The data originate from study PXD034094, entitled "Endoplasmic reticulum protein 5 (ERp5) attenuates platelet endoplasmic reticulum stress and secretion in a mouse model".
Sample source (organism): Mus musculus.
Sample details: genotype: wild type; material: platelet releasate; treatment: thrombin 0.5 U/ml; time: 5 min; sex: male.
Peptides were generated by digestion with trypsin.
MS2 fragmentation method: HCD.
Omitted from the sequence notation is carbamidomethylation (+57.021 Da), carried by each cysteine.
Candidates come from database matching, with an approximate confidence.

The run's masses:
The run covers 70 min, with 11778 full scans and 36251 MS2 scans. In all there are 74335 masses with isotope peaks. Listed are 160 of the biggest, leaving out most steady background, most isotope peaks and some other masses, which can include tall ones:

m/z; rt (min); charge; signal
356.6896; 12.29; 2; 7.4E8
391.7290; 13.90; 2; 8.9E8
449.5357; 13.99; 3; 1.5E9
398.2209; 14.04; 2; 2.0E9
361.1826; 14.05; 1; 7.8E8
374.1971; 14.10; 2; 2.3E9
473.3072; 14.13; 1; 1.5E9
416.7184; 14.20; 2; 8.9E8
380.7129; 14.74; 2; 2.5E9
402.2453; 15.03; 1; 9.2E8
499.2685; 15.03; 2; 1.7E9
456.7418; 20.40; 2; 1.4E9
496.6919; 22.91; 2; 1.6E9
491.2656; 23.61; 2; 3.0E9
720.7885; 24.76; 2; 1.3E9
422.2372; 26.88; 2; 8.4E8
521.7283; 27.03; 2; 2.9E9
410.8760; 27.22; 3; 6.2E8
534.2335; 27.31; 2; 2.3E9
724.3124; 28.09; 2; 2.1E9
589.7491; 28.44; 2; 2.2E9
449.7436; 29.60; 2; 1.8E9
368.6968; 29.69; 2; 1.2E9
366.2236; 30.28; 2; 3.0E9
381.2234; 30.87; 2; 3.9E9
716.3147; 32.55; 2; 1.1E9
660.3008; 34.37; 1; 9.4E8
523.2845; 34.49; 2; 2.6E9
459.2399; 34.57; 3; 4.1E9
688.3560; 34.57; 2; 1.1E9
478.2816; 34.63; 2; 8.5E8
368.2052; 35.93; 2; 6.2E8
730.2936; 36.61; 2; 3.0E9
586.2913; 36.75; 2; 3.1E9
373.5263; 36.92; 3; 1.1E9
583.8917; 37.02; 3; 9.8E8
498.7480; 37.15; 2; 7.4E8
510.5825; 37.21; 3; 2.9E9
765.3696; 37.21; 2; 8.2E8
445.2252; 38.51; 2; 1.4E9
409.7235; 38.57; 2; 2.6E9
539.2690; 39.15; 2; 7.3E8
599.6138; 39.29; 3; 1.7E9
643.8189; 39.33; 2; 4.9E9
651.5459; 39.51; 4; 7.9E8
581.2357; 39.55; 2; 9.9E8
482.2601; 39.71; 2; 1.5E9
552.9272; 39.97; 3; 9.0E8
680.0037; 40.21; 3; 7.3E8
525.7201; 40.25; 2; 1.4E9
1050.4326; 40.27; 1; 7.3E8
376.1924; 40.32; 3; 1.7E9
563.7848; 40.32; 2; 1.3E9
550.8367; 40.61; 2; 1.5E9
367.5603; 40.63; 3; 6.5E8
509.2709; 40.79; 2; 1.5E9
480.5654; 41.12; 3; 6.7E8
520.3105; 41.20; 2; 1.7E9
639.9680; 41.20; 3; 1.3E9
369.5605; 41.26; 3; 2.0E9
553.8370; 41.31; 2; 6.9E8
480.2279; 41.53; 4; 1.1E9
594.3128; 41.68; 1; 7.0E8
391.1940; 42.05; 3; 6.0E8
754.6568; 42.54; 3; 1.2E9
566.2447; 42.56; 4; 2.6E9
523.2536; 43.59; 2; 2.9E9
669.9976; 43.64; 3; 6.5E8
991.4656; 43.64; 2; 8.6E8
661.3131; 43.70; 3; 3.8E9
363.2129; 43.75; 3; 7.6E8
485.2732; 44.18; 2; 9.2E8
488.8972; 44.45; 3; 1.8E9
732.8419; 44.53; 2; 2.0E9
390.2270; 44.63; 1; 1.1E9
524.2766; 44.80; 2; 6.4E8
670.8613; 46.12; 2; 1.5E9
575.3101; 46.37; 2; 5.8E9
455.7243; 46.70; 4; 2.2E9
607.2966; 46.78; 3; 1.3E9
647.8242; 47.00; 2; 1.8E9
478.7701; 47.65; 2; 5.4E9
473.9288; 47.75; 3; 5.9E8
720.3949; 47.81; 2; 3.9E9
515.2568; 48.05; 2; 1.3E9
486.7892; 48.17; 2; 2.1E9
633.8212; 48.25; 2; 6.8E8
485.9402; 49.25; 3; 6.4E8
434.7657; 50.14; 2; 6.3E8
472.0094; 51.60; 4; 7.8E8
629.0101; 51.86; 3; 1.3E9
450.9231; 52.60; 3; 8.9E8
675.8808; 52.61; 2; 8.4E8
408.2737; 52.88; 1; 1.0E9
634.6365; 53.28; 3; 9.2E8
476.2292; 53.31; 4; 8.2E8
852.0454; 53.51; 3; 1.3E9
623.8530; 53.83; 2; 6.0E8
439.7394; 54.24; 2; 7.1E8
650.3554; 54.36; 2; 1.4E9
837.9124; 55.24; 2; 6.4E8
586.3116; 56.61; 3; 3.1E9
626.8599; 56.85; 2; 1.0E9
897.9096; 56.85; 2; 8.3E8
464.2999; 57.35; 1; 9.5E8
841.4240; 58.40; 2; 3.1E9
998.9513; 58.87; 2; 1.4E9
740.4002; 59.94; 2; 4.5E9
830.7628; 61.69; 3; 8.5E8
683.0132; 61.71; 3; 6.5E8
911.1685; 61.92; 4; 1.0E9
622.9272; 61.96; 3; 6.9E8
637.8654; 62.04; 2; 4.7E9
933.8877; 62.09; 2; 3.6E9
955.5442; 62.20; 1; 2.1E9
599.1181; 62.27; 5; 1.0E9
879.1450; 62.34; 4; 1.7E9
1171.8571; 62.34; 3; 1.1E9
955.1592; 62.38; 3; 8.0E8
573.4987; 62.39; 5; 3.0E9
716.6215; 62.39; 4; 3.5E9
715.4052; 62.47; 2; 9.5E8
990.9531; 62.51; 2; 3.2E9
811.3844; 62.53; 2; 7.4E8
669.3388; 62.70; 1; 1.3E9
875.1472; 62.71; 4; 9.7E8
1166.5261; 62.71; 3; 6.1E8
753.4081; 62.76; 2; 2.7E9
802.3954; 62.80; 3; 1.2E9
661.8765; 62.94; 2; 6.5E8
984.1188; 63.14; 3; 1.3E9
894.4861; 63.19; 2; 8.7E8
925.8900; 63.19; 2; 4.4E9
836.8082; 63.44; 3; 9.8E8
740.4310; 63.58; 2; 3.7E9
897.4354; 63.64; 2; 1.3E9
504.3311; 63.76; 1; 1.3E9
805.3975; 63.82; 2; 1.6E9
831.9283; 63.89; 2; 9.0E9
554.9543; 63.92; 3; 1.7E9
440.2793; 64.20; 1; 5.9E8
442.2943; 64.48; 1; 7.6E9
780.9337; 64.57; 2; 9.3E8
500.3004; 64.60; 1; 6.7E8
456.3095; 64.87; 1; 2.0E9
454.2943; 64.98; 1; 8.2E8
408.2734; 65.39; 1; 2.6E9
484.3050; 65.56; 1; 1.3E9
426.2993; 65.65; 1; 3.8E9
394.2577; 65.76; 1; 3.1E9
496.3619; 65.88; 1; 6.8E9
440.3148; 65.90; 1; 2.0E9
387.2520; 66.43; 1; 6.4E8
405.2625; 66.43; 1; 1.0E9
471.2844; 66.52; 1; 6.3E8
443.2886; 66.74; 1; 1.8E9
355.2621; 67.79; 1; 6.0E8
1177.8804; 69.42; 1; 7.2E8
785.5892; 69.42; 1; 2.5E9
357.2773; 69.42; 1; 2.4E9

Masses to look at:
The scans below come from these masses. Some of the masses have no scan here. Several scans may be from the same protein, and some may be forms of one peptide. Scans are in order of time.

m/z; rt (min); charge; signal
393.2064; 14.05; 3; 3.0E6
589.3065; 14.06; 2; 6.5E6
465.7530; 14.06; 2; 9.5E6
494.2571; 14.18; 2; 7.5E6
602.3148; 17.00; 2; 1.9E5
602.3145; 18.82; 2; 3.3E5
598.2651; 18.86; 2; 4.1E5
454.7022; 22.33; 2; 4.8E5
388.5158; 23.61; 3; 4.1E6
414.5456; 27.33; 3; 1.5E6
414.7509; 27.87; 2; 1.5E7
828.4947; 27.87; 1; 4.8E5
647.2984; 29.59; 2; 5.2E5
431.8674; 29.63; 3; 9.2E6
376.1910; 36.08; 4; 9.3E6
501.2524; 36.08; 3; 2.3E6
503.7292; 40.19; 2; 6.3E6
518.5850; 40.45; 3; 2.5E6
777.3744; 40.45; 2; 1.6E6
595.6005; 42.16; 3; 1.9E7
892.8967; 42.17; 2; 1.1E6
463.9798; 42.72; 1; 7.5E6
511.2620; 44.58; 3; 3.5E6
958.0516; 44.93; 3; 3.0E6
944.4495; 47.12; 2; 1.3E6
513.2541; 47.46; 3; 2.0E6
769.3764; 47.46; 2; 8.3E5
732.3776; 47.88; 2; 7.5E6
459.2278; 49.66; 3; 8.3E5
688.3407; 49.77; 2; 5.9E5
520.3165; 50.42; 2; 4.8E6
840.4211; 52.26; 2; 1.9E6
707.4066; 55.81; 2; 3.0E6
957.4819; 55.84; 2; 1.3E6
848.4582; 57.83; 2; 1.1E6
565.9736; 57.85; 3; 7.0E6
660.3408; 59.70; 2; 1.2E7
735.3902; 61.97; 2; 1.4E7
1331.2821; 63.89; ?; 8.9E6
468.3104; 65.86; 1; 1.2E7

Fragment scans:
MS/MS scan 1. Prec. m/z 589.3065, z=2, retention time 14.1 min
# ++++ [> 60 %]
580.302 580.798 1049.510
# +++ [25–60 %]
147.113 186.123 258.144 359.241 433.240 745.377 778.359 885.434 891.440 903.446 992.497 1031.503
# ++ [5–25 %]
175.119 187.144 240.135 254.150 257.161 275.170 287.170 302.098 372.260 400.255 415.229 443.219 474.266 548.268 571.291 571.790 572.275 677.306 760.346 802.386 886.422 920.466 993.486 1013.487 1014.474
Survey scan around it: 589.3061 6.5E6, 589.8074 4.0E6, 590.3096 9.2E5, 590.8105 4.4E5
What it could be:
  KGTLTEDGTQK (0.99)
From: Coagulation factor V (F5, O88783)
Annotation:
* 1049.510 = y10+
* 580.798 = p-NH3++
* 580.302 = p-H2O++
* 778.359 = y7+
* 147.113 = y1+
* 1031.503 = b10+
* 903.446 = b9+
* 433.240 = y4+
* 258.144 = y2-NH3+
* 745.377 = b7+
* 186.123 = b2+
* 891.440 = y8+
* 992.497 = y9+
* 885.434 = b9-H2O+
* 548.268 = y5+
* 275.170 = y2+
* 677.306 = y6+
* 257.161 = y2-H2O+
* 400.255 = b4+
* 1013.487 = b10-H2O+
* 287.170 = b3+
* 802.386 = b8+
* 372.260 = a4+
* 886.422 = b9-NH3+
* 302.098 = int. EDG
* 415.229 = y4-H2O+
* 1014.474 = b10-NH3+
* 443.219 = b9-H2O++
* 760.346 = y7-H2O+

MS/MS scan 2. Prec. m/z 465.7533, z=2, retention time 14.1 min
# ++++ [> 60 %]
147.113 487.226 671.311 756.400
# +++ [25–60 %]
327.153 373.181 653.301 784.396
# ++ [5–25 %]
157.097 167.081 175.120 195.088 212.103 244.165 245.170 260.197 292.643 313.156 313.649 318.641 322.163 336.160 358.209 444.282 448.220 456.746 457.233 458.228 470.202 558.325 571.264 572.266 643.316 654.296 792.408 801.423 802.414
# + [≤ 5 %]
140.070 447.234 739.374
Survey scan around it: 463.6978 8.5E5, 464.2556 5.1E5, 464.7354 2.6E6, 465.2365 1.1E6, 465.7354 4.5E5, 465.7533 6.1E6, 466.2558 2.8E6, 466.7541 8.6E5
What it could be:
  RTDNPSIK (0.99)
From: Coagulation factor V (F5, O88783)
Annotation:
* 671.311 = b6+
* 487.226 = b4+
* 147.113 = y1+
* 756.400 = a7+
* 784.396 = b7+
* 653.301 = b6-H2O+
* 373.181 = b3+
* 327.153 = b6-H2O++
* 260.197 = y2+
* 643.316 = a6+
* 292.643 = b5++
* 456.746 = p-H2O++
* 336.160 = b6++
* 444.282 = y4+
* 558.325 = y5+
* 470.202 = b4-NH3+
* 212.103 = int. NP

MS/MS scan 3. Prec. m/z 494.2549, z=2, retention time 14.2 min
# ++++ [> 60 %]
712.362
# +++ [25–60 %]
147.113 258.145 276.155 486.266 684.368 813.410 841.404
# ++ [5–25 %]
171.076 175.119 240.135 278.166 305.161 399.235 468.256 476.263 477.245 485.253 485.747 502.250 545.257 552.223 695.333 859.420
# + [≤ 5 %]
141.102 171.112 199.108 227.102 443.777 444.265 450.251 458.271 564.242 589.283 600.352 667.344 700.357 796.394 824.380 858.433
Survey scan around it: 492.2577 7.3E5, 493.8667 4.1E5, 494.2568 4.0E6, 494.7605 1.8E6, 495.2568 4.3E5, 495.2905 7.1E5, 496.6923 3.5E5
What it could be:
  RIESPEEK (0.90)
From: Coagulation factor V (F5, O88783)
Annotation:
* 712.362 = b6+
* 841.404 = b7+
* 147.113 = y1+
* 258.145 = y2-H2O+
* 486.266 = b4+
* 684.368 = a6+
* 276.155 = y2+
* 813.410 = a7+
* 485.747 = p-NH3++
* 399.235 = b3+
* 485.253 = p-H2O++
* 695.333 = b6-NH3+
* 468.256 = b4-H2O+
* 502.250 = y4+
* 458.271 = a4+
* 227.102 = int. PE
* 824.380 = b7-NH3+
* 199.108 = int. PE-CO
* 589.283 = y5+

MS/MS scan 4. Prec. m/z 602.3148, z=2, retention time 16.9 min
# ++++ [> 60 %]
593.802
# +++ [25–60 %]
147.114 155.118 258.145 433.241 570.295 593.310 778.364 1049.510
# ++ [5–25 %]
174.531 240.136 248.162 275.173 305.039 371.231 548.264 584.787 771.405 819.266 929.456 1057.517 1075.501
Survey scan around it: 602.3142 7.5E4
Compared with scan 1, this peptide measures about 26.02 Da heavier. The peaks in common include that scan's y1+, y2+, y4+, y5+, y7+ and y10+. Shifted by that mass: scan 1's b9+ to 929.456, b10+ to 1057.517.
What it could be:
  (+26)-KGTLTEDGTQK (0.90)
From: Coagulation factor V (F5, O88783)
Annotation:
* 593.802 = p-NH3++
* 147.114 = y1+
* 433.241 = y4+
* 258.145 = y2-NH3+
* 593.310 = p-H2O++
* 1049.510 = y10+
* 155.118 = b1+
* 778.364 = y7+
* 275.173 = y2+
* 929.456 = b9+
* 548.264 = y5+
* 1057.517 = b10+

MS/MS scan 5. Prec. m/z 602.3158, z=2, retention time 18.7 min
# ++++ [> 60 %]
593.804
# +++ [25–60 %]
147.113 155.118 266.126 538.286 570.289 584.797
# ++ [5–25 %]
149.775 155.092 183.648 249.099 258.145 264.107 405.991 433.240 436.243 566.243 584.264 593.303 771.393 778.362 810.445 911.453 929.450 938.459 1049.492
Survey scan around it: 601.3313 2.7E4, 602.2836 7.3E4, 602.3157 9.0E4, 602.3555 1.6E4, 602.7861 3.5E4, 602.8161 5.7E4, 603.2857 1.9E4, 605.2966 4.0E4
The same precursor as scan 4, but 2 min later. The peaks in common include that scan's b1+, b9+, y1+, y4+, y7+ and y10+.
What it could be:
  (+26)-KGTLTEDGTQK (0.90)
From: Coagulation factor V (F5, O88783)
Annotation:
* 593.804 = p-NH3++
* 266.126 = y5-NH3++
* 147.113 = y1+
* 155.118 = b1+
* 778.362 = y7+
* 593.303 = p-H2O++
* 1049.492 = y10+
* 771.393 = b7+
* 258.145 = y2-NH3+
* 911.453 = b9-H2O+
* 929.450 = b9+
* 433.240 = y4+

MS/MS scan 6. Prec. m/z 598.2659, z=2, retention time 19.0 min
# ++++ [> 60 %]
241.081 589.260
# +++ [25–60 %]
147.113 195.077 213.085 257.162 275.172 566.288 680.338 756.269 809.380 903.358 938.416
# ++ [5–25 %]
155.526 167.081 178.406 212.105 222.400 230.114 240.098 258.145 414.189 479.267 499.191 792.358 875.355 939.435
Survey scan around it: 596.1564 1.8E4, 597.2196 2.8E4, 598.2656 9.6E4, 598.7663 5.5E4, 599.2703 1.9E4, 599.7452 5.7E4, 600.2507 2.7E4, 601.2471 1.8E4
What it could be:
  QEEENSGFQK (0.99)
From: Coagulation factor V (F5, O88783)
Annotation:
* 589.260 = p-H2O++
* 241.081 = b2-NH3+
* 147.113 = y1+
* 275.172 = y2+
* 938.416 = y8+
* 809.380 = y7+
* 903.358 = b8-H2O+
* 680.338 = y6+
* 257.162 = y2-H2O+
* 479.267 = y4+
* 258.145 = y2-NH3+
* 240.098 = b2-H2O+
* 230.114 = a2+
* 792.358 = y7-NH3+

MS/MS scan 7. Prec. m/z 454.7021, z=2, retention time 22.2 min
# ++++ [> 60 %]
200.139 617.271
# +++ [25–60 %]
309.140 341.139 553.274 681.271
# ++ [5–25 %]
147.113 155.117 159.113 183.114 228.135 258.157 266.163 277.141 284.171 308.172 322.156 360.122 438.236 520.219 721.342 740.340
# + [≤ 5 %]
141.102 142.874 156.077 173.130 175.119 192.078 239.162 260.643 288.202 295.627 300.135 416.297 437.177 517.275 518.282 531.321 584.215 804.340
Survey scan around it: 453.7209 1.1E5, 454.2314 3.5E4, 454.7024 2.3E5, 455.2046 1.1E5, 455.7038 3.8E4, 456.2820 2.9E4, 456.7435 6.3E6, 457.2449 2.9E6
What it could be:
  NLPM(ox)DM(ox)R (0.99)
From: Coagulation factor V (F5, O88783)
Annotation:
* 200.139 = a2+
* 617.271 = y5-CH4SO+
* 341.139 = y5++
* 681.271 = y5+
* 309.140 = y5-CH4SO++
* 322.156 = y2+
* 258.157 = y2-CH4SO+
* 228.135 = b2+
* 520.219 = y4-CH4SO+
* 360.122 = int. PM(ox)D
* 437.177 = y3+
* 584.215 = y4+
* 175.119 = y1+

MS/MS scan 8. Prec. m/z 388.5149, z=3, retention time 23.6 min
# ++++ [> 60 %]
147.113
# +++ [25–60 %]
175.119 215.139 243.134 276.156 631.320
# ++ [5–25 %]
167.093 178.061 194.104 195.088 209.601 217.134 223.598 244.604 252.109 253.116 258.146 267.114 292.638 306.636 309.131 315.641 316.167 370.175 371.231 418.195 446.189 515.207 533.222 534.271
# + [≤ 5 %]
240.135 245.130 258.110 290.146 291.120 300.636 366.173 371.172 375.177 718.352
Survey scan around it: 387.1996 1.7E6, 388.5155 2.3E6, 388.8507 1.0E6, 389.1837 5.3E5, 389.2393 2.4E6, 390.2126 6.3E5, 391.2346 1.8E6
What it could be:
  GHNHSPFPDR (0.99)
From: Coagulation factor V (F5, O88783)
Annotation:
* 175.119 = y1+
* 631.320 = y5+
* 534.271 = y4+
* 217.134 = int. PF-CO
* 267.114 = b5++
* 195.088 = b2+
* 223.598 = b4++
* 252.109 = int. HN
* 446.189 = b4+
* 533.222 = b5+
* 370.175 = y3-NH3+
* 309.131 = b3+
* 315.641 = b6++
* 418.195 = a4+
* 316.167 = y5++
* 167.093 = a2+
* 306.636 = b6-H2O++
* 515.207 = b5-H2O+
* 194.104 = y3++
* 245.130 = int. PF
* 290.146 = y2+
* 291.120 = b3-H2O+
* 718.352 = y6+
* 258.110 = b5-H2O++

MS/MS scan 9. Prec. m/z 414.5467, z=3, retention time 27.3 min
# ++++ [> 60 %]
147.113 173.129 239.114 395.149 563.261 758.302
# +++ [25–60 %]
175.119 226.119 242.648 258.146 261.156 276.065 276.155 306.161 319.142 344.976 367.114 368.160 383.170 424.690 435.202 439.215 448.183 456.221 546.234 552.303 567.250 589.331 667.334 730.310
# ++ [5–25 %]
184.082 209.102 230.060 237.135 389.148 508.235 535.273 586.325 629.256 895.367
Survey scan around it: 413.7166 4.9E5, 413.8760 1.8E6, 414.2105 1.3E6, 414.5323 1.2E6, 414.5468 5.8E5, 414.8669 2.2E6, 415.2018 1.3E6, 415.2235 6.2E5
What it could be:
  SLHAHGLSYEK (0.45)
From: Coagulation factor V (F5, O88783), if the peptide is right
Annotation:
* 147.113 = y1+
* 173.129 = a2+
* 439.215 = y3+
* 258.146 = y2-H2O+
* 276.155 = y2+
* 508.235 = y4-H2O+

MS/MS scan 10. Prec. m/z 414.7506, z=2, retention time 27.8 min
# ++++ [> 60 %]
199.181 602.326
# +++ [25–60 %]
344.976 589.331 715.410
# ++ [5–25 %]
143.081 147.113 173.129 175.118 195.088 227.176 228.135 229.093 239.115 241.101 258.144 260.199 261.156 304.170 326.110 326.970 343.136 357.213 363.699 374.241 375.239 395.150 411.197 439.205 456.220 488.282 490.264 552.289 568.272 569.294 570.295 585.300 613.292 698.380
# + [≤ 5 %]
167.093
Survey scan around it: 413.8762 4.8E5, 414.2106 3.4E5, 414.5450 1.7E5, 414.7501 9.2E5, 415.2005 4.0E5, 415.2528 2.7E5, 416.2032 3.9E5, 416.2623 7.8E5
What it could be:
  IINNNLK (0.99)
From: Coagulation factor V (F5, O88783)
Annotation:
* 602.326 = y5+
* 199.181 = a2+
* 715.410 = y6+
* 585.300 = y5-NH3+
* 229.093 = int. NN
* 343.136 = int. NNN
* 147.113 = y1+
* 456.220 = int. INNN
* 374.241 = y3+
* 488.282 = y4+
* 227.176 = b2+
* 260.199 = y2+
* 698.380 = y6-NH3+
* 357.213 = y3-NH3+
* 228.135 = int. IN

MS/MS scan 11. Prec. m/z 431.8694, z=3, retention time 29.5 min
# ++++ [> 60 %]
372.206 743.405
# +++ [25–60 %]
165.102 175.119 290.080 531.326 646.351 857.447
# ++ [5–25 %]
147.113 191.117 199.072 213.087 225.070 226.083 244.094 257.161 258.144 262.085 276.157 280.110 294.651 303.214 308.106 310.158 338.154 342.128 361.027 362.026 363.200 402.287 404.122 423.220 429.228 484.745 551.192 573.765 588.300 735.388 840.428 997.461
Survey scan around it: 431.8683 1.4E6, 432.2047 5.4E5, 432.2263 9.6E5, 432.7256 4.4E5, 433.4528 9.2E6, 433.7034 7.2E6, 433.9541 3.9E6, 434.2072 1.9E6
What it could be:
  FCENPDEVKR (0.99)
From: Coagulation factor V (F5, O88783)
Annotation:
* 743.405 = y6+
* 372.206 = y6++
* 531.326 = y4+
* 175.119 = y1+
* 646.351 = y5+
* 857.447 = y7+
* 290.080 = int. CE
* 262.085 = int. CE-CO
* 308.106 = b2+
* 402.287 = y3+
* 404.122 = int. CEN
* 573.765 = y9++
* 213.087 = int. PD
* 303.214 = y2+
* 226.083 = int. EN-H2O
* 551.192 = b4+
* 429.228 = y7++
* 257.161 = y4-H2O++
* 484.745 = y8-H2O++
* 280.110 = a2+
* 342.128 = int. PDE
* 363.200 = y6-H2O++
* 840.428 = y7-NH3+
* 244.094 = int. EN

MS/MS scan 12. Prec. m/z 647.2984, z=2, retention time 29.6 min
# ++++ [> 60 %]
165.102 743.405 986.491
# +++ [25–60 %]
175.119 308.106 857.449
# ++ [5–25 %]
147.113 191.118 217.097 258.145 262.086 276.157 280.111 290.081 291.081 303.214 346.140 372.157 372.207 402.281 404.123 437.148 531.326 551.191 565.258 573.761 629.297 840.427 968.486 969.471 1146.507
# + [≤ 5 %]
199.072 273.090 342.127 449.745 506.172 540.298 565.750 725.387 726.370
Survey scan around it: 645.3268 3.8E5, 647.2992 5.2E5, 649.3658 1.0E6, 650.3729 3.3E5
The same neutral mass as scan 11, in a different charge state and at about the same time. Recurring here: that scan's y1+, y2+, y3+, y4+, y6+, y6++, y7+ and y9++.
What it could be:
  FCENPDEVKR (0.99)
From: Coagulation factor V (F5, O88783)
Annotation:
* 743.405 = y6+
* 986.491 = y8+
* 308.106 = b2+
* 857.449 = y7+
* 175.119 = y1+
* 280.111 = a2+
* 531.326 = y4+
* 969.471 = y8-NH3+
* 573.761 = y9++
* 437.148 = b3+
* 290.081 = int. CE
* 840.427 = y7-NH3+
* 1146.507 = y9+
* 968.486 = y8-H2O+
* 404.123 = int. CEN
* 402.281 = y3+
* 551.191 = b4+
* 303.214 = y2+
* 372.207 = y6++
* 262.086 = int. CE-CO
* 565.258 = y9-NH3++
* 726.370 = y6-NH3+
* 342.127 = int. PDE
* 725.387 = y6-H2O+

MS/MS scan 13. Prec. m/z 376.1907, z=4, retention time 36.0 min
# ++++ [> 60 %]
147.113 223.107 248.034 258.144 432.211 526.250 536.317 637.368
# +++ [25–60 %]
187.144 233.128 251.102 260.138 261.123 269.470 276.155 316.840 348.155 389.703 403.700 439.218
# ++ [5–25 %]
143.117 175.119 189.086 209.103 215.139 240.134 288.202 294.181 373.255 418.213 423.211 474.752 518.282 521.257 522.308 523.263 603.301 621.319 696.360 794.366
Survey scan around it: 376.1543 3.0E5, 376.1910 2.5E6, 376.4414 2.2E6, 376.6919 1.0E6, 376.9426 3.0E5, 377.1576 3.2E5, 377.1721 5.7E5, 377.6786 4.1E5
What it could be:
  PYSLHAHGLSYEK (0.99)
From: Coagulation factor V (F5, O88783)
Annotation:
* 526.250 = y4+
* 432.211 = b8++
* 147.113 = y1+
* 258.144 = y2-H2O+
* 223.107 = int. YS-CO
* 233.128 = a2+
* 276.155 = y2+
* 269.470 = b7+++
* 439.218 = y3+
* 251.102 = int. YS
* 403.700 = b7++
* 348.155 = b3+
* 261.123 = b2+
* 209.103 = int. HA
* 621.319 = y11++
* 696.360 = y6+
* 523.263 = b10-H2O++
* 521.257 = y9++

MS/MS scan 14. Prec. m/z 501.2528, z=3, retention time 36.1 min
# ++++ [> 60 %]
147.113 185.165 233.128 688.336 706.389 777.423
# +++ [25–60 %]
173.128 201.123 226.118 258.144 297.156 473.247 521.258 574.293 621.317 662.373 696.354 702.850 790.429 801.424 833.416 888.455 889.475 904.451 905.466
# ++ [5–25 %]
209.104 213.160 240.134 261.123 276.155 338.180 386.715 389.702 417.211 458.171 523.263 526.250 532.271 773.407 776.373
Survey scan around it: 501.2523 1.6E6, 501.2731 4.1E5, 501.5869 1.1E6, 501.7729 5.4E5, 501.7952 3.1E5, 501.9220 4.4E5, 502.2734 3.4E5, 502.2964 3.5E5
Same neutral mass as scan 13, at another charge and at about the same time. Shared peaks include that scan's b2+, y1+, y2+, y4+, y6+, y9++ and y11++.
What it could be:
  PYSLHAHGLSYEK (0.99)
From: Coagulation factor V (F5, O88783)
Annotation:
* 233.128 = a2+
* 147.113 = y1+
* 702.850 = y12++
* 833.416 = y7+
* 173.128 = int. SL-CO
* 904.451 = y8+
* 521.258 = y9++
* 696.354 = y6+
* 621.317 = y11++
* 201.123 = int. SL
* 258.144 = y2-H2O+
* 261.123 = b2+
* 276.155 = y2+
* 417.211 = y7++
* 338.180 = int. SLH
* 209.104 = int. HA
* 532.271 = b10++
* 523.263 = b10-H2O++
* 526.250 = y4+

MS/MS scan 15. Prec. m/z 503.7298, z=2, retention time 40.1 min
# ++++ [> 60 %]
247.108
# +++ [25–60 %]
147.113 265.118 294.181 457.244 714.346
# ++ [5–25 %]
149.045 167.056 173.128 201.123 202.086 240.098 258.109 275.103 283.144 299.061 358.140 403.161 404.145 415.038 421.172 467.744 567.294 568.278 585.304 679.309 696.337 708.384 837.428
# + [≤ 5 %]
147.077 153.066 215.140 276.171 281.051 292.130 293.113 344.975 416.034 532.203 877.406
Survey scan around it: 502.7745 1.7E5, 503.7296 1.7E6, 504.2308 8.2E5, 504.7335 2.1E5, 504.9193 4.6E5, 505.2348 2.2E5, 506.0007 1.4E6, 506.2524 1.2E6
What it could be:
  EYEQYFK (0.99)
From: Coagulation factor V (F5, O88783)
Annotation:
* 147.113 = y1+
* 294.181 = y2+
* 265.118 = a2+
* 457.244 = y3+
* 714.346 = y5+
* 568.278 = y4-NH3+
* 275.103 = b2-H2O+
* 696.337 = y5-H2O+
* 258.109 = int. EQ
* 585.304 = y4+
* 240.098 = int. EQ-H2O
* 421.172 = int. YEQ
* 403.161 = int. YEQ-H2O
* 404.145 = b3-H2O+
* 567.294 = y4-H2O+
* 293.113 = b2+
* 276.171 = y2-H2O+
* 532.203 = b4-H2O+
* 292.130 = int. QY
* 877.406 = y6+

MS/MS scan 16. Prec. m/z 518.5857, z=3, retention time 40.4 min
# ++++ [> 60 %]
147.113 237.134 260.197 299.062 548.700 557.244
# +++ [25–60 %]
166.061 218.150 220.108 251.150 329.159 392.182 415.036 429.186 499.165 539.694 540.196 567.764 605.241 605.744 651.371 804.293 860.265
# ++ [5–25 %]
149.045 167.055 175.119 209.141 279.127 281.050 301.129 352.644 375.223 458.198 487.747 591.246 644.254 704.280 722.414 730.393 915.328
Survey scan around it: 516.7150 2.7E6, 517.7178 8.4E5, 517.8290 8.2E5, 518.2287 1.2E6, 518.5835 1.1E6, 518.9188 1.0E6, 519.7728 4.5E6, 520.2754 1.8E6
What it could be:
  HYQAGM(ox)QAYIDIK (0.99)
From: Coagulation factor V (F5, O88783)
Annotation:
* 147.113 = y1+
* 557.244 = b5+
* 260.197 = y2+
* 651.371 = y5+
* 392.182 = int. YID
* 429.186 = b3+
* 375.223 = y3+
* 704.280 = b6+
* 279.127 = b5++
* 722.414 = y6+
* 352.644 = b6++
* 301.129 = b2+

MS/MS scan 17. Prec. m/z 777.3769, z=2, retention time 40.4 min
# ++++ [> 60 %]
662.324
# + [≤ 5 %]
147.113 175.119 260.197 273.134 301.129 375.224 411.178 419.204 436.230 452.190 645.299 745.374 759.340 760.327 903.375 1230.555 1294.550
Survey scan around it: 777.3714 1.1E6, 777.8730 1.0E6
Same neutral mass as scan 16, at another charge and at about the same time. The peaks in common include that scan's b2+, y1+, y2+ and y3+.
What it could be:
  HYQAGM(ox)QAYIDIK (0.90)
From: Coagulation factor V (F5, O88783)
Annotation:
* 301.129 = b2+
* 273.134 = a2+
* 260.197 = y2+
* 147.113 = y1+
* 411.178 = b3-H2O+
* 1294.550 = b11+
* 745.374 = p-CH4SO++
* 375.224 = y3+
* 1230.555 = b11-CH4SO+
* 903.375 = b8+
* 452.190 = b8++

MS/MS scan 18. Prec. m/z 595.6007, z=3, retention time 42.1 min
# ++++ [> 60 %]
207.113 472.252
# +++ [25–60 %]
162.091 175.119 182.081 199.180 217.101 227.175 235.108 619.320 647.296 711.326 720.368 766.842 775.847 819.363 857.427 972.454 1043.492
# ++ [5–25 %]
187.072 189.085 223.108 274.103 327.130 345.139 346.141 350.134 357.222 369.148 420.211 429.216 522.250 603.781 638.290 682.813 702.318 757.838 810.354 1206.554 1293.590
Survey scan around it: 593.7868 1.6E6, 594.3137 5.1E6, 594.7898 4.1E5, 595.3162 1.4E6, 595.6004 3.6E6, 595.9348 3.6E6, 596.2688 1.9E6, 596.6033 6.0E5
What it could be:
  FSEGASYADHTFPAER (0.99)
From: Coagulation factor V (F5, O88783)
Annotation:
* 207.113 = a2+
* 472.252 = y4+
* 720.368 = y6+
* 711.326 = y13++
* 857.427 = y7+
* 1043.492 = y9+
* 235.108 = b2+
* 619.320 = y5+
* 972.454 = y8+
* 819.363 = y15++
* 175.119 = y1+
* 647.296 = y11++
* 775.847 = y14++
* 766.842 = y14-H2O++
* 274.103 = int. SEG
* 603.781 = y10++
* 522.250 = y9++
* 1293.590 = y11+
* 350.134 = int. YAD
* 1206.554 = y10+
* 702.318 = y13-H2O++
* 429.216 = y7++
* 682.813 = y12++
* 638.290 = y11-H2O++
* 346.141 = b3-H2O+
* 810.354 = y15-H2O++
* 420.211 = y7-H2O++
* 187.072 = int. EG
* 345.139 = int. SEGA

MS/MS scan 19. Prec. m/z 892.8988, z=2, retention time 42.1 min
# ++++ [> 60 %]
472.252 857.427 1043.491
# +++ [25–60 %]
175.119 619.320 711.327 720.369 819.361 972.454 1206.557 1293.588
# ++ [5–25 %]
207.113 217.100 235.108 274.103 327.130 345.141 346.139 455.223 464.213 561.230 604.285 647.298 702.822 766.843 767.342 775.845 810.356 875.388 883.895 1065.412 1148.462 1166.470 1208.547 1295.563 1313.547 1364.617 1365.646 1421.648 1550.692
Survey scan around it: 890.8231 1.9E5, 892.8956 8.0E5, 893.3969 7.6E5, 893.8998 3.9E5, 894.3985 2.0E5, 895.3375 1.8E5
Same neutral mass as scan 18, at another charge and at about the same time. The peaks in common include scan 18's y8+, y9+, y10+, y11+, y11++, y13++, y14++ and y15++.
What it could be:
  FSEGASYADHTFPAER (0.99)
From: Coagulation factor V (F5, O88783)
Annotation:
* 472.252 = y4+
* 857.427 = y7+
* 1043.491 = y9+
* 1293.588 = y11+
* 972.454 = y8+
* 720.369 = y6+
* 619.320 = y5+
* 1206.557 = y10+
* 175.119 = y1+
* 711.327 = y13++
* 819.361 = y15++
* 647.298 = y11++
* 1421.648 = y13+
* 883.895 = p-H2O++
* 235.108 = b2+
* 207.113 = a2+
* 274.103 = int. SEG
* 217.100 = b2-H2O+
* 775.845 = y14++
* 345.141 = int. SEGA
* 1166.470 = b11+
* 346.139 = b3-H2O+
* 767.342 = y14-NH3++
* 1364.617 = y12+
* 766.843 = y14-H2O++
* 561.230 = b6-H2O+
* 1313.547 = b12+
* 810.356 = y15-H2O++
* 1148.462 = b11-H2O+
* 1550.692 = y14+
* 455.223 = y4-NH3+

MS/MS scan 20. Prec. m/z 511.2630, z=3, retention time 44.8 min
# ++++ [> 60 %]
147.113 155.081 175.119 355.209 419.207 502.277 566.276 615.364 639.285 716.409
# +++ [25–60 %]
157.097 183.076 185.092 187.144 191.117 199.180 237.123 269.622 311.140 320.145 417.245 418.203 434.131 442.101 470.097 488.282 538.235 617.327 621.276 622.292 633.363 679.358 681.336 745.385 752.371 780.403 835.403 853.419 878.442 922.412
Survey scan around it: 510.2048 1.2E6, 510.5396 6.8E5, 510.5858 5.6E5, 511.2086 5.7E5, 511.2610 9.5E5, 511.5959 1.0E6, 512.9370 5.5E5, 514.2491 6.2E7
What it could be:
  RHEDTLTLFPM(ox)R (0.99)
From: Coagulation factor V (F5, O88783)
Annotation:
* 419.207 = y3+
* 639.285 = b5+
* 502.277 = y4-CH4SO+
* 175.119 = y1+
* 355.209 = y3-CH4SO+
* 566.276 = y4+
* 716.409 = y6-CH4SO+
* 615.364 = y5-CH4SO+
* 418.203 = b7-H2O++
* 538.235 = b4+
* 835.403 = b7-H2O+
* 752.371 = b6+
* 679.358 = y5+
* 320.145 = b5++
* 853.419 = b7+
* 311.140 = b5-H2O++
* 780.403 = y6+
* 269.622 = b4++
* 621.276 = b5-H2O+

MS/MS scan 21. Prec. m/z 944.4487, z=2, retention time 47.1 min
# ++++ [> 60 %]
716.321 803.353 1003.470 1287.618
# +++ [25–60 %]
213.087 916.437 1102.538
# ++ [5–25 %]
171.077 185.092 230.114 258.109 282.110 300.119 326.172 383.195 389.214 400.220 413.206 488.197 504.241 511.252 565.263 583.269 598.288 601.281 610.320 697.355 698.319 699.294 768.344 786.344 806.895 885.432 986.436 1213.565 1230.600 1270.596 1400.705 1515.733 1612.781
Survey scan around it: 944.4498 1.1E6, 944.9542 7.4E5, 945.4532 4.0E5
What it could be:
  TSSPDLGQVSLSPDDNQK (0.99)
From: Coagulation factor V (F5, O88783)
Annotation:
* 1003.470 = y9+
* 716.321 = y6+
* 803.353 = y7+
* 1287.618 = y12+
* 1102.538 = y10+
* 916.437 = y8+
* 213.087 = int. PD
* 300.119 = int. SPD
* 806.895 = y15++
* 511.252 = int. PDLGQ
* 326.172 = int. PDL
* 389.214 = y3+
* 699.294 = y6-NH3+
* 504.241 = y4+
* 610.320 = int. PDLGQV
* 258.109 = b3-H2O+
* 1213.565 = y11-NH3+
* 1230.600 = y11+
* 171.077 = b2-H2O+
* 1400.705 = y13+
* 583.269 = b6-H2O+
* 1612.781 = y15+
* 488.197 = b5+
* 601.281 = b6+
* 1270.596 = y12-NH3+
* 986.436 = y9-NH3+
* 885.432 = b9+
* 383.195 = int. PDLG
* 1515.733 = y14+
* 413.206 = int. SPDL
* 282.110 = int. SPD-H2O
* 185.092 = int. SP

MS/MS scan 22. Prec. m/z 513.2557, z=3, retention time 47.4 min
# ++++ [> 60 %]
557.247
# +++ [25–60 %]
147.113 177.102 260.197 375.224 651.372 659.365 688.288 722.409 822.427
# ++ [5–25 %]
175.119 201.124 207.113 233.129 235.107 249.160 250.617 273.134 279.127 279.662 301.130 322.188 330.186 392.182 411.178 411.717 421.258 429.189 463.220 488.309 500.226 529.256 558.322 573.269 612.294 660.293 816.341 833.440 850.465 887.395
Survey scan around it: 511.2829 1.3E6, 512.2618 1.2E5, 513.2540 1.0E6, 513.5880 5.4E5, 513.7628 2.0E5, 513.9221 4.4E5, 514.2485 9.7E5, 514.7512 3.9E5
Relative to scan 16, the neutral mass is about 15.99 Da lighter. The peaks in common include scan 16's b3+, b5+, b5++, y1+, y2+, y3+, y5+ and y6+. Moved by the same mass: that scan's b6+ to 688.288.
What it could be:
  HYQAGMQAYIDIK (0.99)
From: Coagulation factor V (F5, O88783)
Annotation:
* 557.247 = b5+
* 260.197 = y2+
* 722.409 = y6+
* 147.113 = y1+
* 688.288 = b6+
* 651.372 = y5+
* 375.224 = y3+
* 429.189 = b3+
* 301.130 = b2+
* 833.440 = y7-NH3+
* 392.182 = int. YID
* 488.309 = y4+
* 411.178 = b3-H2O+
* 500.226 = b4+
* 463.220 = int. AYID
* 235.107 = int. AY
* 273.134 = a2+
* 279.127 = b5++
* 250.617 = b4++
* 207.113 = int. AY-CO
* 850.465 = y7+
* 816.341 = b7+
* 529.256 = a5+
* 573.269 = b10-H2O++
* 660.293 = a6+

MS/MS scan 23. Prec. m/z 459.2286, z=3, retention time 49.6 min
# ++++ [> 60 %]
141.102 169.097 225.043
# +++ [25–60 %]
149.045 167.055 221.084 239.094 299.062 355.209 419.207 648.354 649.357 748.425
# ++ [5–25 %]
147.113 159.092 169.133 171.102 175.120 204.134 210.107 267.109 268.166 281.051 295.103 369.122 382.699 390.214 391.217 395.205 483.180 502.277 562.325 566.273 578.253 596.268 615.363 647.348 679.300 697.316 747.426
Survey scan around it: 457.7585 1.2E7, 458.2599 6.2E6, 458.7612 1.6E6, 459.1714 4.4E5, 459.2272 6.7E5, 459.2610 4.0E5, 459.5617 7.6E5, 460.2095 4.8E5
Relative to scan 20, this peptide measures about 156.10 Da lighter. The peaks in common include that scan's y1+, y3+ and y4+. Moved by the same mass: that scan's b5+ to 483.180 (b4+ here), b6+ to 596.268 (b5+ here), b7+ to 697.316 (b6+ here).
What it could be:
  HEDTLTLFPM(ox)R (0.90)
From: Coagulation factor V (F5, O88783)
Annotation:
* 355.209 = y3-CH4SO+
* 419.207 = y3+
* 679.300 = b6-H2O+
* 502.277 = y4-CH4SO+
* 483.180 = b4+
* 566.273 = y4+
* 615.363 = y5-CH4SO+
* 697.316 = b6+
* 267.109 = b2+
* 175.120 = y1+
* 210.107 = y3++
* 596.268 = b5+
* 578.253 = b5-H2O+

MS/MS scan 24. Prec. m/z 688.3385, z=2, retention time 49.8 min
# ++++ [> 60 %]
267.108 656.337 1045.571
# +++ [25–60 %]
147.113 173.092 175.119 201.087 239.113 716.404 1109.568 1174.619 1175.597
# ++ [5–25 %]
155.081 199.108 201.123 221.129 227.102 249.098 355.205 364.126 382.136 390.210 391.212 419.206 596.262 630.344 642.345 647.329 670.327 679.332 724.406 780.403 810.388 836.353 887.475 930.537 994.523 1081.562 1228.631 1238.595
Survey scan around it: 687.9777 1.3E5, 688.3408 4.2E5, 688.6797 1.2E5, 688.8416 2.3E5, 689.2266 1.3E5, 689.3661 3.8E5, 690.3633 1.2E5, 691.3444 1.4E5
The same neutral mass as scan 23, in a different charge state and at about the same time. The peaks in common include scan 23's b2+, b5+, y1+ and y3+.
What it could be:
  HEDTLTLFPM(ox)R (0.99)
From: Coagulation factor V (F5, O88783)
Annotation:
* 656.337 = p-CH4SO++
* 267.108 = b2+
* 175.119 = y1+
* 239.113 = a2+
* 1109.568 = y9+
* 716.404 = y6-CH4SO+
* 679.332 = p-H2O++
* 780.403 = y6+
* 355.205 = y3-CH4SO+
* 930.537 = y8-CH4SO+
* 1238.595 = y10+
* 249.098 = b2-H2O+
* 419.206 = y3+
* 382.136 = b3+
* 364.126 = b3-H2O+
* 596.262 = b5+
* 810.388 = b7+
* 994.523 = y8+

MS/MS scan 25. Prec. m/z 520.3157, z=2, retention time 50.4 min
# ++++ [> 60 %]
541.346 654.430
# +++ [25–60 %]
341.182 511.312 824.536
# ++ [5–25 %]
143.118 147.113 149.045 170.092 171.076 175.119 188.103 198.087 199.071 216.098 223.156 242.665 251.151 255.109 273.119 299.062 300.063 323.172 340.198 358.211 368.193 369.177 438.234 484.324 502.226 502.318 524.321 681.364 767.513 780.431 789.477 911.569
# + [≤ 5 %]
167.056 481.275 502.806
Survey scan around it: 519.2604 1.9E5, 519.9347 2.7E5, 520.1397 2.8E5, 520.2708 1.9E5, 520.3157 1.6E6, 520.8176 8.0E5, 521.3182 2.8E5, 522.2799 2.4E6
What it could be:
  QSGILGPVIR (0.99)
From: Coagulation factor V (F5, O88783)
Annotation:
* 654.430 = y6+
* 541.346 = y5+
* 511.312 = p-H2O++
* 824.536 = y8+
* 484.324 = y4+
* 175.119 = y1+
* 911.569 = y9+
* 198.087 = b2-H2O+
* 216.098 = b2+
* 369.177 = b4-NH3+
* 273.119 = b3+
* 368.193 = b4-H2O+
* 188.103 = a2+
* 767.513 = y7+
* 255.109 = b3-H2O+
* 199.071 = b2-NH3+
* 524.321 = y5-NH3+
* 481.275 = b5-H2O+

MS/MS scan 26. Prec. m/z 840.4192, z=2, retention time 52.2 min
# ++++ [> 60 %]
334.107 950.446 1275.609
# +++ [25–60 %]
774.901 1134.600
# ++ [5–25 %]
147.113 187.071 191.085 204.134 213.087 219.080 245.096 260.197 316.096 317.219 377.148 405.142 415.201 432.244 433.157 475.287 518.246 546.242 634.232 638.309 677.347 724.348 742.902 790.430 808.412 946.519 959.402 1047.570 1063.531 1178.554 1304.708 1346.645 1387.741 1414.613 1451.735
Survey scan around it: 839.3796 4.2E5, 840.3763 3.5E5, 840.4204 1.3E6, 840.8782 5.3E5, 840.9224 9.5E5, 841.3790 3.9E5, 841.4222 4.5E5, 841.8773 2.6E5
What it could be:
  MPM(ox)GLSTGVISDSQIK (0.95)
From: Coagulation factor V (F5, O88783)
Annotation:
* 1134.600 = y11+
* 774.901 = y15++
* 1304.708 = y13+
* 946.519 = y9+
* 677.347 = y6+
* 1047.570 = y10+
* 790.430 = y7+
* 475.287 = y4+
* 742.902 = y15-CH4SO++
* 518.246 = a5+
* 147.113 = y1+
* 415.201 = int. PM(ox)GL
* 546.242 = b5+
* 1451.735 = y14+
* 1387.741 = y14-CH4SO+
* 433.157 = b4+
* 260.197 = y2+
Another precursor seems to contribute: GEM(ox)APDLPEYEDLGK/2 at m/z 840.38, with b2+ 187.071, y2+ 204.134, y3+ 317.219, b3+ 334.107, b4+ 405.142, y4+ 432.244, y6+ 724.348, y8+ 950.446, y9+ 1063.531, y10+ 1178.554, y11+ 1275.609, y12+ 1346.645

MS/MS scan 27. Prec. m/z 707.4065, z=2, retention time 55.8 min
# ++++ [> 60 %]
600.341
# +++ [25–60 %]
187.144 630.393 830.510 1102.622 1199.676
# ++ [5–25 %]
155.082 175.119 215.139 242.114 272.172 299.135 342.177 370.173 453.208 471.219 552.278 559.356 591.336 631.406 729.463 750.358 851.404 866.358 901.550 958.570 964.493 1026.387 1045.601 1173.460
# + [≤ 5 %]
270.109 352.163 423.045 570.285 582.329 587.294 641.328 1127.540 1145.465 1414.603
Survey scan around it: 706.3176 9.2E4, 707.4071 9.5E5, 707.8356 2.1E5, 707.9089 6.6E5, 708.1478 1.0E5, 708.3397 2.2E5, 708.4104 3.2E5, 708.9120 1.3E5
What it could be:
  TLPGSGATVAGTLLR (0.99)
From: Coagulation factor V (F5, O88783)
Annotation:
* 600.341 = y13++
* 187.144 = a2+
* 1199.676 = y13+
* 830.510 = y8+
* 630.393 = y6+
* 1102.622 = y12+
* 591.336 = y13-H2O++
* 729.463 = y7+
* 1045.601 = y11+
* 958.570 = y10+
* 559.356 = y5+
* 155.082 = int. PG
* 370.173 = int. PGSGA
* 242.114 = int. PGS
* 901.550 = y9+
* 215.139 = b2+
* 175.119 = y1+
* 299.135 = int. PGSG
* 471.219 = int. PGSGAT
Another precursor seems to contribute: ASEYLTYWEPR/2 at m/z 707.84, with y2+ 272.172, y4+ 587.294, y5+ 750.358, y6+ 851.404, y7+ 964.493

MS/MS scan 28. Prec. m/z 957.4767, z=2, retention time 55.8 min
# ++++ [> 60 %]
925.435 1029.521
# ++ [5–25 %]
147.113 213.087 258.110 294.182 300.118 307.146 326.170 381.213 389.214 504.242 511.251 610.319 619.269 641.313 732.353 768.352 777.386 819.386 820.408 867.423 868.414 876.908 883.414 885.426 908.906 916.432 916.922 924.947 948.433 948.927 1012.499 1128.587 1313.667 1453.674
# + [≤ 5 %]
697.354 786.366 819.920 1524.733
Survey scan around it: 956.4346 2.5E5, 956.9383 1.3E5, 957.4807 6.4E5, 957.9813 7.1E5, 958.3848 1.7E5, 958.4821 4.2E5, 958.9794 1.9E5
What it could be:
  TSSPDLGQVPLSLDDNQK (0.99)
From: Coagulation factor V (F5, O88783)
Annotation:
* 1029.521 = y9+
* 1313.667 = y12+
* 1128.587 = y10+
* 819.386 = y7+
* 213.087 = int. PD
* 511.251 = int. PDLGQ
* 610.319 = int. PDLGQV
* 1012.499 = y9-NH3+
* 147.113 = y1+
* 619.269 = y5+
* 504.242 = y4+
* 326.170 = int. PDL
* 300.118 = int. SPD
* 867.423 = b9-H2O+
* 389.214 = y3+
* 885.426 = b9+
* 732.353 = y6+
* 768.352 = b8-H2O+
* 258.110 = b3-H2O+
* 641.313 = int. PLSLDD
* 786.366 = b8+
* 819.920 = y15++

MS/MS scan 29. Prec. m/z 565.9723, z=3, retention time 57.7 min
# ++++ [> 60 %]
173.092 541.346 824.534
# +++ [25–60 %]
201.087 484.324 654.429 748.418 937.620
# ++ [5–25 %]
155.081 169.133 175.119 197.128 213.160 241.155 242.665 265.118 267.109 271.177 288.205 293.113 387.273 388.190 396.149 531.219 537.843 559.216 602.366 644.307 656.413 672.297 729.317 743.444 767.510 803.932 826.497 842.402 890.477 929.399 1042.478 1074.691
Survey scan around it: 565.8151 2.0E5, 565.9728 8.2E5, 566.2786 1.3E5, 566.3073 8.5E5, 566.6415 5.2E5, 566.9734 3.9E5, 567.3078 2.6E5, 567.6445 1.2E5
What it could be:
  AEYEEHLGILGPVIR (0.99)
From: Coagulation factor V (F5, O88783)
Annotation:
* 173.092 = a2+
* 824.534 = y8+
* 541.346 = y5+
* 654.429 = y6+
* 201.087 = b2+
* 937.620 = y9+
* 484.324 = y4+
* 748.418 = y13++
* 155.081 = int. GP
* 213.160 = int. VI
* 242.665 = y4++
* 929.399 = b8+
* 175.119 = y1+
* 559.216 = int. YEEH
* 537.843 = y10++
* 267.109 = int. EH
* 767.510 = y7+
* 387.273 = y3+
* 1042.478 = b9+
* 271.177 = y5++
* 169.133 = int. PV-CO
* 396.149 = int. EEH
* 265.118 = int. EY-CO
* 293.113 = int. EY
* 197.128 = int. PV
* 602.366 = y11++
* 288.205 = y2+
* 803.932 = y14-H2O++

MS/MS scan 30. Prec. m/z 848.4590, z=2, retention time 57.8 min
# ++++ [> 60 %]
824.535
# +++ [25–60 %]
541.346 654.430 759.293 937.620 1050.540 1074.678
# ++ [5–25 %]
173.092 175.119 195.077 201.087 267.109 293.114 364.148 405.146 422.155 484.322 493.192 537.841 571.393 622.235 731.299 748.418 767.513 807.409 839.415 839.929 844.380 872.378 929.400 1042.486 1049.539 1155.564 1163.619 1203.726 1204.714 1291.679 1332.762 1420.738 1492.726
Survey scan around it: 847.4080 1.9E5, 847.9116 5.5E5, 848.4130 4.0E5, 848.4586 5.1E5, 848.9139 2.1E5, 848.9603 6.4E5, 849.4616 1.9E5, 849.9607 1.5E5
Same neutral mass as scan 29, at another charge and at about the same time. Shared peaks include scan 29's y4+, y5+, y6+, y7+, y8+, y9+, y10++ and y13++.
What it could be:
  AEYEEHLGILGPVIR (0.99)
From: Coagulation factor V (F5, O88783)
Annotation:
* 824.535 = y8+
* 937.620 = y9+
* 654.430 = y6+
* 759.293 = b6+
* 1074.678 = y10+
* 541.346 = y5+
* 175.119 = y1+
* 872.378 = b7+
* 731.299 = a6+
* 537.841 = y10++
* 1203.726 = y11+
* 748.418 = y13++
* 201.087 = b2+
* 929.400 = b8+
* 1042.486 = b9+
* 767.513 = y7+
* 844.380 = a7+
* 293.114 = int. EY
* 364.148 = b3+
* 1332.762 = y12+
* 493.192 = b4+
* 267.109 = int. EH
* 422.155 = int. EYE
* 484.322 = y4+
* 1155.564 = b10+
* 173.092 = a2+
* 622.235 = b5+

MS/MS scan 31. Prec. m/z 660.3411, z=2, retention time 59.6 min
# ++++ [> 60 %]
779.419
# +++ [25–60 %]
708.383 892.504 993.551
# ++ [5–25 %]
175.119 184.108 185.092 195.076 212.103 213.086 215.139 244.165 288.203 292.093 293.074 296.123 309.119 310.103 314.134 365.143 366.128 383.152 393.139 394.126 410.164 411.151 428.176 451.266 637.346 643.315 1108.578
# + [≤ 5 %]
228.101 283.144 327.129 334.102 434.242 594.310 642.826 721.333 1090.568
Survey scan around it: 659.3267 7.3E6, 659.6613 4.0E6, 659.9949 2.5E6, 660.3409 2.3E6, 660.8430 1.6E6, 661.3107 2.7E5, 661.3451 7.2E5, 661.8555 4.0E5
What it could be:
  NPDTIAAWYLR (0.99)
From: Coagulation factor V (F5, O88783)
Annotation:
* 779.419 = y6+
* 993.551 = y8+
* 708.383 = y5+
* 892.504 = y7+
* 1108.578 = y9+
* 637.346 = y4+
* 212.103 = b2+
* 175.119 = y1+
* 411.151 = b4-NH3+
* 195.076 = b2-NH3+
* 310.103 = b3-NH3+
* 314.134 = int. PDT
* 451.266 = y3+
* 410.164 = b4-H2O+
* 213.086 = int. PD
* 428.176 = b4+
* 184.108 = a2+
* 288.203 = y2+
* 296.123 = int. PDT-H2O
* 185.092 = int. PD-CO
* 309.119 = b3-H2O+
* 215.139 = int. TI
* 327.129 = b3+
* 594.310 = y10-H2O++
* 1090.568 = y9-H2O+
* 434.242 = y3-NH3+

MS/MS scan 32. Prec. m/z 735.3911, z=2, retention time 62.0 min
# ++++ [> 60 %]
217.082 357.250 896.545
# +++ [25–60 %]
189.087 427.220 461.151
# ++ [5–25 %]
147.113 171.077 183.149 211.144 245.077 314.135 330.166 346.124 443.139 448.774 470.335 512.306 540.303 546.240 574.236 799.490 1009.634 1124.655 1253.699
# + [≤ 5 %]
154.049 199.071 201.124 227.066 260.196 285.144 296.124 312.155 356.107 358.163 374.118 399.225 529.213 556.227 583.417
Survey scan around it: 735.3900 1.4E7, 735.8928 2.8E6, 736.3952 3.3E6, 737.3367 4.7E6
What it could be:
  SEEDIPSELIPLK (0.99)
From: Coagulation factor V (F5, O88783)
Annotation:
* 896.545 = y8+
* 357.250 = y3+
* 217.082 = b2+
* 461.151 = b4+
* 427.220 = int. IPSE
* 189.087 = a2+
* 540.303 = int. PSELI
* 346.124 = b3+
* 245.077 = int. ED
* 546.240 = a5+
* 314.135 = int. PSE
* 1124.655 = y10+
* 443.139 = b4-H2O+
* 147.113 = y1+
* 1253.699 = y11+
* 448.774 = y8++
* 470.335 = y4+
* 1009.634 = y9+
* 574.236 = b5+
* 211.144 = int. IP
* 183.149 = int. IP-CO
* 330.166 = int. SEL
* 799.490 = y7+
* 556.227 = b5-H2O+
* 260.196 = y2+
* 199.071 = b2-H2O+
* 296.124 = int. PSE-H2O
* 374.118 = int. EED
* 583.417 = y5+
* 227.066 = int. ED-H2O
* 312.155 = int. SEL-H2O
* 356.107 = int. EED-H2O
* 358.163 = int. EDI

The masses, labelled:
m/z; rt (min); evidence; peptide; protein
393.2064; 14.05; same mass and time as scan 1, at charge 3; KGTLTEDGTQK; F5
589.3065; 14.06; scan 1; KGTLTEDGTQK; F5
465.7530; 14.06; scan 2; RTDNPSIK; F5
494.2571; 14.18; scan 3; RIESPEEK; F5
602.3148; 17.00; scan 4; (+26)-KGTLTEDGTQK; F5
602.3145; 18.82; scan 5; (+26)-KGTLTEDGTQK; F5
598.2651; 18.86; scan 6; QEEENSGFQK; F5
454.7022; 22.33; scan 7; NLPM(ox)DM(ox)R; F5
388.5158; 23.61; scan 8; GHNHSPFPDR; F5
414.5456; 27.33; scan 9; SLHAHGLSYEK (only a guess); F5, if the peptide is right
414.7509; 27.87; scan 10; IINNNLK; F5
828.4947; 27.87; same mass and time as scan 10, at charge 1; IINNNLK; F5
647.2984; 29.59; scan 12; FCENPDEVKR; F5
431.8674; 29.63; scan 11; FCENPDEVKR; F5
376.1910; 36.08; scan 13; PYSLHAHGLSYEK; F5
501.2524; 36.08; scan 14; PYSLHAHGLSYEK; F5
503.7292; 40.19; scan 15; EYEQYFK; F5
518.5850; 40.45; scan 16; HYQAGM(ox)QAYIDIK; F5
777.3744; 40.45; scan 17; HYQAGM(ox)QAYIDIK; F5
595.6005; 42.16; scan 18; FSEGASYADHTFPAER; F5
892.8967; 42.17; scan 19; FSEGASYADHTFPAER; F5
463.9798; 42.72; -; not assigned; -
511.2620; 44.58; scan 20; RHEDTLTLFPM(ox)R; F5
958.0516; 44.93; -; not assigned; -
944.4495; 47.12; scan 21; TSSPDLGQVSLSPDDNQK; F5
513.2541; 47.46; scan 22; HYQAGMQAYIDIK; F5
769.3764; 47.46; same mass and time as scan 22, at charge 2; HYQAGMQAYIDIK; F5
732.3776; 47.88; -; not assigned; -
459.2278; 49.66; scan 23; HEDTLTLFPM(ox)R; F5
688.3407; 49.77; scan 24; HEDTLTLFPM(ox)R; F5
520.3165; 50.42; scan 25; QSGILGPVIR; F5
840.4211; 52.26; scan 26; MPM(ox)GLSTGVISDSQIK; F5
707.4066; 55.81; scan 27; TLPGSGATVAGTLLR; F5
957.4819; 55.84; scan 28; TSSPDLGQVPLSLDDNQK; F5
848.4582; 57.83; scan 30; AEYEEHLGILGPVIR; F5
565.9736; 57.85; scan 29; AEYEEHLGILGPVIR; F5
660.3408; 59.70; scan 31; NPDTIAAWYLR; F5
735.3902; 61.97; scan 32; SEEDIPSELIPLK; F5
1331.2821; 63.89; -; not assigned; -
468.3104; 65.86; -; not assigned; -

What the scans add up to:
- Scans 1, 2, 3, 4, 5, 6, 7, 8, 10, 11, 12, 13, 14, 15, 16, 17, 18, 19, 20, 21, 22, 23, 24, 25, 26, 27, 28, 29, 30, 31 and 32: 22 peptides of Coagulation factor V (F5, O88783). These scans cover residues 67-73, 121-136, 194-204, 314-326, 406-423, 564-573, 634-645, 783-789, 794-808, 903-915, 995-1004, 1036-1045, 1229-1264, 1523-1533, 1595-1609, 1627-1639, 1721-1727, 1752-1759 and 1868-1883 of its 2183 residues. Scan 9 may belong here too.